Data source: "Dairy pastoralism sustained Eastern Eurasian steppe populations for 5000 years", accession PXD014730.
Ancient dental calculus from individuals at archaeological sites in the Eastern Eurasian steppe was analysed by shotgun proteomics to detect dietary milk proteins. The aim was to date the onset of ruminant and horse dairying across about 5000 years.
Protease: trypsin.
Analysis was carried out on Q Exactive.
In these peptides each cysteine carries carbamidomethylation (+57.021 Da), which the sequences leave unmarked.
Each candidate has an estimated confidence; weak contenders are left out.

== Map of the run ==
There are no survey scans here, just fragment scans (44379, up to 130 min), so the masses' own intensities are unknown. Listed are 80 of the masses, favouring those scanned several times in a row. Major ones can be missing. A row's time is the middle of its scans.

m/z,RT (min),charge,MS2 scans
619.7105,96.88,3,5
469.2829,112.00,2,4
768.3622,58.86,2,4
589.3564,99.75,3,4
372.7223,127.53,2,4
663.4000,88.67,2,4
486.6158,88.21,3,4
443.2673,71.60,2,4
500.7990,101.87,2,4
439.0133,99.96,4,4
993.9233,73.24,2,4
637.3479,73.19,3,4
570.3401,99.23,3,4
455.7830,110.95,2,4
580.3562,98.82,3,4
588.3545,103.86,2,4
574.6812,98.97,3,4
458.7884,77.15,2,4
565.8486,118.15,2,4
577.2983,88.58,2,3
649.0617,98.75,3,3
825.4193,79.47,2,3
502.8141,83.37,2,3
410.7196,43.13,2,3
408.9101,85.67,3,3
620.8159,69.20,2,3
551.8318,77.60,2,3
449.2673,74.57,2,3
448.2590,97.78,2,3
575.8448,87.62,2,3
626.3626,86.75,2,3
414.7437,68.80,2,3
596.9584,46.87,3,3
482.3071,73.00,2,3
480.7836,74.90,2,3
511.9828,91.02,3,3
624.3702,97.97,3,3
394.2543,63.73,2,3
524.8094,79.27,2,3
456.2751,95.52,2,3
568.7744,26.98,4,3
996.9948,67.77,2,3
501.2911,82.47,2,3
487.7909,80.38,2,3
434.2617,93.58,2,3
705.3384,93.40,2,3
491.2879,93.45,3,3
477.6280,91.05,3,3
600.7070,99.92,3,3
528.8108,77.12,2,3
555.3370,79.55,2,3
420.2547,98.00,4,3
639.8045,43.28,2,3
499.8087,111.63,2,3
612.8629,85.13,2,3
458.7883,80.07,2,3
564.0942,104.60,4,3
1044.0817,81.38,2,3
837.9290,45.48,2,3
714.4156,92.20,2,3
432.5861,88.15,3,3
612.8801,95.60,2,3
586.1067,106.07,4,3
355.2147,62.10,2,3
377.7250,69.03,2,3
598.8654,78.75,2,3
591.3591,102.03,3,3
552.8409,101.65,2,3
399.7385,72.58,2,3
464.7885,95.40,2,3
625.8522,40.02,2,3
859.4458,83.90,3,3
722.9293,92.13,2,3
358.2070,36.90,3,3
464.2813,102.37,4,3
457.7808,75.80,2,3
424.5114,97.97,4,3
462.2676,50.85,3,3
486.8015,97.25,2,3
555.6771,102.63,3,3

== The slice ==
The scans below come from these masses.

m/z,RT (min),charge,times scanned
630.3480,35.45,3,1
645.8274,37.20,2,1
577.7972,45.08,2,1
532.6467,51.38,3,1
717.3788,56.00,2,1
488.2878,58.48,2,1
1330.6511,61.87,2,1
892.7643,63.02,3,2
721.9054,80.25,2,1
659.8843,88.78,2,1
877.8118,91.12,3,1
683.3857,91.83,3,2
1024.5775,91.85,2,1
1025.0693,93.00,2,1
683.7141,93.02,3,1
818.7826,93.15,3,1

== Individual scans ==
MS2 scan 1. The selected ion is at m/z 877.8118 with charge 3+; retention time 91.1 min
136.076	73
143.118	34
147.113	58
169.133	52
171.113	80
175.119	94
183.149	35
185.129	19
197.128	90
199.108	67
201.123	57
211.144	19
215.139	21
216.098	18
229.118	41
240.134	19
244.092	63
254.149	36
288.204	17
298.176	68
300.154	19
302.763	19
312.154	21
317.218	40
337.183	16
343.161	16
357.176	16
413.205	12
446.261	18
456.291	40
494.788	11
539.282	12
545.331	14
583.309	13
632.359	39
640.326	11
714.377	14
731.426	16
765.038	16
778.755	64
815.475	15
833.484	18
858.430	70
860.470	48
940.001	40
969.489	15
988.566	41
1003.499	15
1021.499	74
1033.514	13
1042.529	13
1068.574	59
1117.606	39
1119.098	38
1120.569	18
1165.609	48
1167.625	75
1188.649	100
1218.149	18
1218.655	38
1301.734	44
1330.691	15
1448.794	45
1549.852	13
Leading candidate: VPTPTGSLTDLTFIAEKEVSVEAVK
Assignment confidence: 0.99
Explained peaks:
143.118: internal-AV-CO
147.113: y1
169.133: a2
171.113: internal-AV
185.129: internal-IA
197.128: b2
199.108: internal-PT
201.123: internal-SL
215.139: internal-LT
229.118: internal-DL
298.176: b3
300.154: internal-TPT
317.218: y3
343.161: internal-PTGS
357.176: internal-TPTG
446.261: y4
494.788: y9++
545.331: y5
632.359: y6
640.326: b7
731.426: y7
778.755: y22+++
860.470: y8
940.001: y17++
969.489: b10
988.566: y9
1068.574: y20++
1117.606: y10
1119.098: y21++
1165.609: b12-H2O
1167.625: y22++
1188.649: y11
1218.149: y23++
1218.655: y23++ iso1
1301.734: y12
1330.691: b13
1448.794: y13
1549.852: y14

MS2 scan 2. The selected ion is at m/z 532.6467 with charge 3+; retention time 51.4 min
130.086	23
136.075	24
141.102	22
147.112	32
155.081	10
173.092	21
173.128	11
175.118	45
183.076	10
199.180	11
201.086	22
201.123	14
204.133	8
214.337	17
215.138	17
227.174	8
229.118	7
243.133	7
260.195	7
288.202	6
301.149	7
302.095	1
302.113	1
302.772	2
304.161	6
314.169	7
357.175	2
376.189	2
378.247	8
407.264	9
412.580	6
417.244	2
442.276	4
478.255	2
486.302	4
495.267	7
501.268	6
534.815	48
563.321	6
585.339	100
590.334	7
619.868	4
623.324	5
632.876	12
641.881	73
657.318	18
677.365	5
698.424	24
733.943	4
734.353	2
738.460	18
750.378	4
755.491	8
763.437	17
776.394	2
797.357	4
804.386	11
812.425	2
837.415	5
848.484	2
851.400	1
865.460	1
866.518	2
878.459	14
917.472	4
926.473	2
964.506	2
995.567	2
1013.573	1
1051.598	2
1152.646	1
Leading candidate: EAILTGQQPLLTRR
Assignment confidence: 0.99
Explained peaks:
173.092: a2
175.118: y1
183.076: b2-H2O
199.180: internal-IL-CO
201.086: b2
215.138: internal-LT
227.174: internal-IL
314.169: b3
378.247: y6++
442.276: y7++
534.815: y9++
585.339: y10++
632.876: y11-H2O++
641.881: y11++
698.424: y12++
733.943: y13++
738.460: y6-NH3
755.491: y6
866.518: y7-NH3
1152.646: y10-NH3

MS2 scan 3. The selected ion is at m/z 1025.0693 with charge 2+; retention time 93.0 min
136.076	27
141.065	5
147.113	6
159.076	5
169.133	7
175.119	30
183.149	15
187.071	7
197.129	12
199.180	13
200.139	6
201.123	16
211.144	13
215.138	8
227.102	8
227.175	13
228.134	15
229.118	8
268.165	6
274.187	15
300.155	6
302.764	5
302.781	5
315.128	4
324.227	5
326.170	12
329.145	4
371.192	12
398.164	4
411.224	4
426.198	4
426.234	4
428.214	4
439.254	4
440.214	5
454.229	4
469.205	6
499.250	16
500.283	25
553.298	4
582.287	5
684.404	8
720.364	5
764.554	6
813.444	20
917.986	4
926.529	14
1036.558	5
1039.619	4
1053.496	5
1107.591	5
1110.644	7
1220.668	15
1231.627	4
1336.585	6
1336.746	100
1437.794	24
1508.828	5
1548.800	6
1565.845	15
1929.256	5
Leading candidate: ILADAGATPEALIEALPQ[Deamidated]VR
Assignment confidence: 0.98
Explained peaks:
159.076: internal-AD-CO
175.119: y1
183.149: internal-LP-CO
187.071: internal-AD
199.180: a2
201.123: internal-Q[Deamidated]V-CO
211.144: internal-LP
227.102: internal-PE
227.175: b2
229.118: internal-Q[Deamidated]V
274.187: y2
300.155: internal-LAD
315.128: internal-ADAG
326.170: internal-PQ[Deamidated]V
371.192: internal-LADA
411.224: internal-PEAL
439.254: internal-LPQ[Deamidated]V
500.283: y4
684.404: y6
813.444: y7
926.529: y8
1039.619: y9
1110.644: y10
1336.746: y12
1437.794: y13
1508.828: y14
1565.845: y15

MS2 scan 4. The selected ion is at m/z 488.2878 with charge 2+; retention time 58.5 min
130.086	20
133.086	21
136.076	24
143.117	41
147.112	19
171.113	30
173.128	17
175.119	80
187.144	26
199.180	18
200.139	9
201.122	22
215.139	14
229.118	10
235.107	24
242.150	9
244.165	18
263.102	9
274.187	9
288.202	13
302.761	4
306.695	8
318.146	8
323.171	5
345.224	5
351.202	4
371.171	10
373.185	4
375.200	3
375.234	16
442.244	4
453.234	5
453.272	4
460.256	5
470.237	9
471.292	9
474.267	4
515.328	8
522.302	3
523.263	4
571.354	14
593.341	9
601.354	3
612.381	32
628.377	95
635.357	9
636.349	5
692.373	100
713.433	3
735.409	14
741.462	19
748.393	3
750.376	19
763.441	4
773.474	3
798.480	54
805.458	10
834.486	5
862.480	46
Leading candidate: LGIGM[Oxidation]ITVR
Assignment confidence: 0.98
Explained peaks:
143.117: a2
171.113: b2
175.119: y1
274.187: y2
318.146: internal-IGM[Oxidation]
375.234: y3
470.237: b5-H2O
471.292: y4-NH3
571.354: y5-CH4SO
628.377: y6-CH4SO
635.357: y5
692.373: y6
741.462: y7-CH4SO
798.480: y8-CH4SO
805.458: y7
862.480: y8

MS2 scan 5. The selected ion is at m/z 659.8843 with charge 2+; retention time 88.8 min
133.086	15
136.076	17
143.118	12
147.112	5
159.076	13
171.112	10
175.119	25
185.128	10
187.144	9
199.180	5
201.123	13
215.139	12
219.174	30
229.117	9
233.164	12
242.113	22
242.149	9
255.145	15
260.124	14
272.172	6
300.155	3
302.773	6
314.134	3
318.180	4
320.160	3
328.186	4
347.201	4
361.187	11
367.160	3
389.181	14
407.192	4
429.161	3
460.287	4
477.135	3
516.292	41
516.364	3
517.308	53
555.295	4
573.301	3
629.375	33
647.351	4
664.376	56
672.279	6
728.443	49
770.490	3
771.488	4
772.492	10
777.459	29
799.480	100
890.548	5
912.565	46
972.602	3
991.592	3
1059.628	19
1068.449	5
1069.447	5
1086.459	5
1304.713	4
Leading candidate: TGTFLAVLPFPR
Assignment confidence: 0.99
Explained peaks:
143.118: internal-AV-CO
159.076: b2
171.112: internal-AV
175.119: y1
185.128: internal-LA
242.113: b3-H2O
255.145: y2-NH3
260.124: b3
272.172: y2
389.181: b4-H2O
407.192: b4
516.292: y4
573.301: b6-H2O
629.375: y5
728.443: y6
799.480: y7
912.565: y8
1059.628: y9

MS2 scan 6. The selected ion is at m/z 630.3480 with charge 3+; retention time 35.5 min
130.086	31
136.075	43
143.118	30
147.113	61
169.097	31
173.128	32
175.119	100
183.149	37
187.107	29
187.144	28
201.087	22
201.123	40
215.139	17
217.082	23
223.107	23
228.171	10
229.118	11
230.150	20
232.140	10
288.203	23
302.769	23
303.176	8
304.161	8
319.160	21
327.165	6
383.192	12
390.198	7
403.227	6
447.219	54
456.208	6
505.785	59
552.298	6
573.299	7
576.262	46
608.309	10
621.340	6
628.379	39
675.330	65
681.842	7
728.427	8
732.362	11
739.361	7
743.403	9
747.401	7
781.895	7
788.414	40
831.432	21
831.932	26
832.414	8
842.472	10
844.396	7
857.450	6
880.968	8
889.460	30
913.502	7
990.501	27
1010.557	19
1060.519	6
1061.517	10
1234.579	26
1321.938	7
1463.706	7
Leading candidate: KVVVTKDETTLVEGAGDK
Assignment confidence: 0.99
Explained peaks:
130.086: y1-NH3
147.113: y1
228.171: b2
319.160: y3
390.198: y4
447.219: y5
576.262: y6
675.330: y7
681.842: y13++
732.362: y14++
781.895: y15++
788.414: y8
831.432: y16++
831.932: y16++ iso1
880.968: y17++
889.460: y9
990.501: y10
1234.579: y12

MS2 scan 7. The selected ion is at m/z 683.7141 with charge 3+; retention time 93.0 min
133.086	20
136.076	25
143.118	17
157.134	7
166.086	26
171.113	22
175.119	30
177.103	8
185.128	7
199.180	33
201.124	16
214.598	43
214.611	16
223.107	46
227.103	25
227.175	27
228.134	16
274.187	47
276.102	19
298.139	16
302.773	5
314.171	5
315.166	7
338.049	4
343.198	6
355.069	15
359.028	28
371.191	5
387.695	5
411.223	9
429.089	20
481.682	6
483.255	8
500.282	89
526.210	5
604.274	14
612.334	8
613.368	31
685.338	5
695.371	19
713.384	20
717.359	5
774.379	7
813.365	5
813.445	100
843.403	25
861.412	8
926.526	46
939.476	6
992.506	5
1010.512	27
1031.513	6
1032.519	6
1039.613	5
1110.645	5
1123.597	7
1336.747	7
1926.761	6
The same neutral mass as scan 3, at another charge and at about the same time. The peaks in common include that scan's y1, y2, y4, y7, y8, y9, y10 and y12.
Leading candidate: ILADAGATPEALIEALPQ[Deamidated]VR
Assignment confidence: 0.98
Explained peaks:
157.134: internal-LA-CO
175.119: y1
185.128: internal-LA
199.180: a2
227.103: internal-PE
227.175: b2
274.187: y2
298.139: internal-PEA
314.171: internal-EAL
371.191: internal-LADA
411.223: internal-PEAL
483.255: y4-NH3
500.282: y4
612.334: b7
613.368: y5
695.371: b8-H2O
713.384: b8
813.445: y7
926.526: y8
939.476: b10
992.506: b11-H2O
1010.512: b11
1039.613: y9
1110.645: y10
1123.597: b12
1336.747: y12

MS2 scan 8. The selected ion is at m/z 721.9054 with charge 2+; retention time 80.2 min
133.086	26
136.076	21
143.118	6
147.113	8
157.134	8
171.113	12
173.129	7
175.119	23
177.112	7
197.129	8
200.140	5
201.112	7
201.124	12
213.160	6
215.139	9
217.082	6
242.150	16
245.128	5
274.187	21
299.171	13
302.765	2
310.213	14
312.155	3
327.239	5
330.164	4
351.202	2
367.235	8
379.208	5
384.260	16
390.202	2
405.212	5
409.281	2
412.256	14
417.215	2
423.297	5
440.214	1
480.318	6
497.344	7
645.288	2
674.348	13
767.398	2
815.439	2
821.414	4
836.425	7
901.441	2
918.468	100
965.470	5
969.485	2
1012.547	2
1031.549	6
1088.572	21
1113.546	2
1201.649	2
Leading candidate: LGALGLPFPSTDVR
Assignment confidence: 0.99
Explained peaks:
143.118: a2
171.113: b2
175.119: y1
217.082: internal-TD
242.150: b3
245.128: internal-PF
274.187: y2
299.171: internal-GALG
384.260: a5
412.256: b5
645.288: internal-PFPSTD
674.348: y6
821.414: y7
901.441: y8-NH3
918.468: y8
1031.549: y9
1088.572: y10
1201.649: y11

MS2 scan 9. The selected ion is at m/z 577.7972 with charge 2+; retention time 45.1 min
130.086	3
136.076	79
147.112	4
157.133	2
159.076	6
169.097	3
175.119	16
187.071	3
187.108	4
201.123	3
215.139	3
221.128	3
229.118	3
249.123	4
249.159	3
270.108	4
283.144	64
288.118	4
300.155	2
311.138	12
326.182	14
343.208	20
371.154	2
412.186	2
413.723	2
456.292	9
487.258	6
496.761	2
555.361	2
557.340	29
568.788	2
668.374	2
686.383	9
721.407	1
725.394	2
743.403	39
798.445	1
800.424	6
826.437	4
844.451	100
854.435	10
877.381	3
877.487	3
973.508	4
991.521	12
Leading candidate: YFTGETLPAR
Assignment confidence: 0.99
Explained peaks:
136.076: Y immonium
159.076: internal-TG
169.097: internal-PA
175.119: y1
187.071: internal-GE
215.139: internal-TL
221.128: internal-FT-CO
249.123: internal-FT
270.108: internal-TGE-H2O
283.144: a2
288.118: internal-TGE
311.138: b2
326.182: y3-NH3
343.208: y3
412.186: b3
413.723: y8-H2O++
456.292: y4
487.258: y9-H2O++
557.340: y5
568.788: prec-H2O++
668.374: y6-H2O
686.383: y6
725.394: y7-H2O
743.403: y7
826.437: y8-H2O
844.451: y8
973.508: y9-H2O
991.521: y9

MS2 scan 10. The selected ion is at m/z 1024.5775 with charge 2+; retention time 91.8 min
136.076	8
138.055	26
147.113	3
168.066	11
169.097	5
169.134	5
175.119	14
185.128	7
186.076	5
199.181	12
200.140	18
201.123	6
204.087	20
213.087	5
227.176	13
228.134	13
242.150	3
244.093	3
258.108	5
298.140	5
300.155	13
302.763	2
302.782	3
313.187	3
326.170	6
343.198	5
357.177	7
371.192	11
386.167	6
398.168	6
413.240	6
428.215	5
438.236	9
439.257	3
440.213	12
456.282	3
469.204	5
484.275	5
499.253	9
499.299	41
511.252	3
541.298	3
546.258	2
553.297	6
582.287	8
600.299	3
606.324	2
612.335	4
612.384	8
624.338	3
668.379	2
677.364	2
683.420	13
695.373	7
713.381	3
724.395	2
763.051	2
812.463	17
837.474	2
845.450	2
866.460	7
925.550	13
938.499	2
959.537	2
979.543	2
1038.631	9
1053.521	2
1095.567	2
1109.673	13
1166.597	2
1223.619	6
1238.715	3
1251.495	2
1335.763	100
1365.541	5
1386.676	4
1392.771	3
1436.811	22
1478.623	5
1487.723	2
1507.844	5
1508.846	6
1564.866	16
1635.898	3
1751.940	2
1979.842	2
Relative to scan 7, the neutral mass is about 0.98 Da lighter. Shared peaks include scan 7's b2, b7, b8 and y1. Shifted by that mass: that scan's y4 to 499.299, y5 to 612.384, y7 to 812.463, y8 to 925.550, y9 to 1038.631.
Leading candidate: ILADAGATPEALIEALPQVR
Assignment confidence: 0.99
Explained peaks:
175.119: y1
185.128: internal-LA
199.181: a2
200.140: internal-QV-CO
227.176: b2
228.134: internal-QV
244.093: internal-DAG
258.108: internal-ADA
298.140: internal-PEA
300.155: internal-LAD
371.192: internal-LADA
413.240: b4
456.282: a5
484.275: b5
499.299: y4
541.298: b6
612.335: b7
612.384: y5
668.379: y12++
683.420: y6
695.373: b8-H2O
713.381: b8
812.463: y7
925.550: y8
1038.631: y9
1109.673: y10
1238.715: y11
1335.763: y12
1436.811: y13
1507.844: y14
1508.846: y14 iso1
1564.866: y15
1635.898: y16

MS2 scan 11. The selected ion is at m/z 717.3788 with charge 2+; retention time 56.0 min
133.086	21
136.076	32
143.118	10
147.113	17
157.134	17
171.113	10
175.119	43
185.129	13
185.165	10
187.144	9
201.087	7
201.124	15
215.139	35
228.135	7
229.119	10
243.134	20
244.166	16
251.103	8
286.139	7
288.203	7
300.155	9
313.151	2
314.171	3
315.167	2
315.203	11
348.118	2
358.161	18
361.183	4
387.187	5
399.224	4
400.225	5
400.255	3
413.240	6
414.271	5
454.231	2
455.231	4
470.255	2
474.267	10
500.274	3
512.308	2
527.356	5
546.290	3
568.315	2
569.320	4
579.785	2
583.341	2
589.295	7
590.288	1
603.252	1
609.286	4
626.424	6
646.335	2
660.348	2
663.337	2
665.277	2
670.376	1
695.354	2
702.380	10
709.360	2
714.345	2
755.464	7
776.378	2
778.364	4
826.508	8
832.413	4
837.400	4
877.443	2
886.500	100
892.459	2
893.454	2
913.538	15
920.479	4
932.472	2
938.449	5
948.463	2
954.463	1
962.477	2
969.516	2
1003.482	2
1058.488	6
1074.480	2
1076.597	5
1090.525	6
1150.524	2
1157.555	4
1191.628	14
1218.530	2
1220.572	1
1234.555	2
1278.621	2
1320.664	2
Leading candidate: LEDYSAEVIVAPK
Assignment confidence: 0.99
Explained peaks:
136.076: Y immonium
147.113: y1
215.139: a2
243.134: b2
244.166: y2
300.155: internal-AEV
315.203: y3
358.161: b3
387.187: internal-SAEV
413.240: internal-AEVI
414.271: y4
527.356: y5
626.424: y6
755.464: y7
826.508: y8
913.538: y9
1076.597: y10
1191.628: y11
1320.664: y12

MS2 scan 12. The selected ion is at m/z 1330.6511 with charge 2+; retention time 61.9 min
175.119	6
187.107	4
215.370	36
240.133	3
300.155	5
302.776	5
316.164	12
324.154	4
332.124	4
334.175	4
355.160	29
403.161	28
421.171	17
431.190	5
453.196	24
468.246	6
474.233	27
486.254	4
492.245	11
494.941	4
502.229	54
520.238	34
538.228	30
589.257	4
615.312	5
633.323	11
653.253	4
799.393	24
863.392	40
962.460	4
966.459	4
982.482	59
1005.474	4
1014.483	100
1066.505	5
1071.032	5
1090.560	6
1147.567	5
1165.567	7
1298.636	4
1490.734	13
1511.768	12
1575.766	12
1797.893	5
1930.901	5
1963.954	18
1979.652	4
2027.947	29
Leading candidate: ADFSVIPPEEPATSEKVPIDSEM[Oxidation]R
Assignment confidence: 0.90
Explained peaks:
175.119: y1
187.107: internal-SV
316.164: internal-FSV-H2O
324.154: internal-PPE
334.175: internal-FSV
403.161: b4-H2O
421.171: b4
453.196: internal-PPEE
474.233: y4-CH4SO
492.245: a5
502.229: b5-H2O
520.238: b5
538.228: y4
589.257: y5-CH4SO
615.312: b6-H2O
633.323: b6
653.253: y5
799.393: y7-CH4SO
863.392: y7
962.460: y8
982.482: y18-CH4SO++
1005.474: y18-H2O++
1014.483: y18++
1071.032: y19++
1090.560: y9
1298.636: prec-CH4SO++
1511.768: y14-CH4SO
1575.766: y14
1797.893: b17
1930.901: y17
1963.954: y18-CH4SO
2027.947: y18

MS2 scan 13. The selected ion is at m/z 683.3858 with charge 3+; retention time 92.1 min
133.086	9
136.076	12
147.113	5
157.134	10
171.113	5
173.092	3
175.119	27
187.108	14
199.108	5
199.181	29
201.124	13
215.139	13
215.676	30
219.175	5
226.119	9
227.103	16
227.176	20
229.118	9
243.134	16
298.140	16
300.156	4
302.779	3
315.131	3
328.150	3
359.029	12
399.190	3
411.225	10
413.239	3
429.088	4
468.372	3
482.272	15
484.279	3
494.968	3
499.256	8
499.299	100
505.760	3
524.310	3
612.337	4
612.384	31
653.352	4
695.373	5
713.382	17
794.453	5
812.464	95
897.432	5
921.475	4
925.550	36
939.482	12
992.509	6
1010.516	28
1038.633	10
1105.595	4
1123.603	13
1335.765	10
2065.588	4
Same neutral mass as scan 10, at another charge and at about the same time. Shared peaks include scan 10's b8, y1, y4, y5, y7, y8, y9 and y12.
Leading candidate: ILADAGATPEALIEALPQVR
Assignment confidence: 0.99
Explained peaks:
171.113: internal-TP-CO
173.092: internal-AT
175.119: y1
199.108: internal-TP
199.181: a2
215.139: internal-IE-CO
226.119: internal-PQ
227.103: internal-PE
227.176: b2
243.134: internal-IE
298.140: internal-PEA
300.156: internal-LAD
315.131: internal-ADAG
328.150: internal-TPE
399.190: internal-ATPE
411.225: internal-PEAL
413.239: b4
482.272: y4-NH3
484.279: b5
499.299: y4
524.310: internal-PEALI
612.337: b7
612.384: y5
653.352: internal-PEALIE
695.373: b8-H2O
713.382: b8
794.453: y7-H2O
812.464: y7
921.475: b10-H2O
925.550: y8
939.482: b10
992.509: b11-H2O
1010.516: b11
1038.633: y9
1105.595: b12-H2O
1123.603: b12
1335.765: y12

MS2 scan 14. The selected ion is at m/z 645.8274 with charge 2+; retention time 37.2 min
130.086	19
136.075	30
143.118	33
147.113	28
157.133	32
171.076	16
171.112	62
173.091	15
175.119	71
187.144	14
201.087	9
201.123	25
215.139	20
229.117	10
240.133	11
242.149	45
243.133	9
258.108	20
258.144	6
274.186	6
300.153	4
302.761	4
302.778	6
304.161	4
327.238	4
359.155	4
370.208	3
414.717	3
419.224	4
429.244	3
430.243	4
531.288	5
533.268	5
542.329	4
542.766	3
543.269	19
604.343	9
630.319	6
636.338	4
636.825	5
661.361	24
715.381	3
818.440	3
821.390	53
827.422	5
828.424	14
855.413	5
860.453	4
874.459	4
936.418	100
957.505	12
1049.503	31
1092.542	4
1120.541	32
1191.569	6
Leading candidate: VAAIDCGTNTIR
Assignment confidence: 0.99
Explained peaks:
143.118: a2
171.112: b2
175.119: y1
187.144: internal-TI-CO
201.123: internal-ID-CO
215.139: internal-TI
229.117: internal-ID
242.149: b3
300.153: internal-AID
604.343: y5
636.825: prec-H2O++
661.361: y6
821.390: y7
936.418: y8
1049.503: y9
1120.541: y10
1191.569: y11

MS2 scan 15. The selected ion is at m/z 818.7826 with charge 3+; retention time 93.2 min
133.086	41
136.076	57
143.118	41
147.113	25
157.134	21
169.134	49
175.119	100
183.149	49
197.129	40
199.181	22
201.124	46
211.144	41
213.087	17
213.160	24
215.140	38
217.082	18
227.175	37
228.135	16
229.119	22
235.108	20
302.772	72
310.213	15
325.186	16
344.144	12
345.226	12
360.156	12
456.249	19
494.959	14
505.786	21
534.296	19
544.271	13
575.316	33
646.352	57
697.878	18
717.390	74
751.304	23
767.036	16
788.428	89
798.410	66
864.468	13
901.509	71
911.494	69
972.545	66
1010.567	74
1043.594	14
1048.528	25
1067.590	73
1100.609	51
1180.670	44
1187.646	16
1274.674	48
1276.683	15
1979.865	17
Leading candidate: RAAAEEGLLVGISSGAALAAASELAR
Assignment confidence: 0.99
Explained peaks:
175.119: y1
199.181: internal-LL-CO
201.124: internal-IS
213.160: internal-LV
217.082: internal-SE
227.175: internal-LL
456.249: b9++
505.786: b10++
534.296: b11++
575.316: y5
646.352: y6
717.390: y7
788.428: y8
798.410: b8
901.509: y9
911.494: b9
972.545: y10
1010.567: b10
1043.594: y11
1067.590: b11
1100.609: y12
1180.670: b12
1187.646: y13
1274.674: y14

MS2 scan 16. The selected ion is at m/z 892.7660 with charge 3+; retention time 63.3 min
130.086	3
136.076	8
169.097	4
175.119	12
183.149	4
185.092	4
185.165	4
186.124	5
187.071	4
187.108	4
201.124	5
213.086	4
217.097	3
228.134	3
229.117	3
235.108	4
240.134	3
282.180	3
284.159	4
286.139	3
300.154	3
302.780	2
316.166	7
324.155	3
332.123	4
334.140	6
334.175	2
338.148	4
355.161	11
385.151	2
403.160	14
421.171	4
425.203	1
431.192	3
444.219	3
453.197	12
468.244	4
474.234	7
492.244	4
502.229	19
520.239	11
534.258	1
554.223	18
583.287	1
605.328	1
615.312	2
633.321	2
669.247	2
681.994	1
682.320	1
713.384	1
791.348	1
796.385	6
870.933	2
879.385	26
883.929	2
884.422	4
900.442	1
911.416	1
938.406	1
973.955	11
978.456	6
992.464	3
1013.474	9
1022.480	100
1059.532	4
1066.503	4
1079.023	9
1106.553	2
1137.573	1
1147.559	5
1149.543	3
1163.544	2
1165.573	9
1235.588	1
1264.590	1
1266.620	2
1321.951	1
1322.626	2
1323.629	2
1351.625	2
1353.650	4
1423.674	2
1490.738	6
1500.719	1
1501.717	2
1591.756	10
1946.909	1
Relative to scan 12, this peptide measures about 15.99 Da heavier. The peaks in common include that scan's b4, b5, b6 and y1. Moved by the same mass: that scan's y4 to 554.223, y5 to 669.247, y7 to 879.385, y8 to 978.456, y9 to 1106.553.
Leading candidate: ADFSVIPPEEPATSEKVPIDSEM[Dioxidation]R
Assignment confidence: 0.90
Explained peaks:
169.097: internal-PA
175.119: y1
187.071: b2
187.108: internal-SV
201.124: internal-ID-CO
217.097: internal-FS-H2O
229.117: internal-ID
235.108: internal-FS
316.166: internal-FSV-H2O
324.155: internal-PPE
334.140: b3
334.175: internal-FSV
338.148: y2
403.160: b4-H2O
421.171: b4
431.192: y7-H2O++
453.197: internal-PPEE
492.244: a5
502.229: b5-H2O
520.239: b5
554.223: y4
605.328: a6
615.312: b6-H2O
633.321: b6
669.247: y5
796.385: y14++
879.385: y7
973.955: y17++
978.456: y8
1013.474: y18-H2O++
1022.480: y18++
1079.023: y19++
1106.553: y9
1235.588: y10
1322.626: y11
1323.629: y11 iso1
1423.674: y12
1591.756: y14
1946.909: y17

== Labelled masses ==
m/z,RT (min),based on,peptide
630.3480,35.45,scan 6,KVVVTKDETTLVEGAGDK
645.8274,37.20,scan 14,VAAIDCGTNTIR
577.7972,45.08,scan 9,YFTGETLPAR
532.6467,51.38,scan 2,EAILTGQQPLLTRR
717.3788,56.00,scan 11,LEDYSAEVIVAPK
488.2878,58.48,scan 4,LGIGM[Oxidation]ITVR
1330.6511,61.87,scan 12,ADFSVIPPEEPATSEKVPIDSEM[Oxidation]R
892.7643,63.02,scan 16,ADFSVIPPEEPATSEKVPIDSEM[Dioxidation]R
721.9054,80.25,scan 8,LGALGLPFPSTDVR
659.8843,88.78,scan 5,TGTFLAVLPFPR
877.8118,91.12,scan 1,VPTPTGSLTDLTFIAEKEVSVEAVK
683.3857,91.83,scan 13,ILADAGATPEALIEALPQVR
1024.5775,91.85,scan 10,ILADAGATPEALIEALPQVR
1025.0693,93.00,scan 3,ILADAGATPEALIEALPQ[Deamidated]VR
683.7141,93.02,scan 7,ILADAGATPEALIEALPQ[Deamidated]VR
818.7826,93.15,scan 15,RAAAEEGLLVGISSGAALAAASELAR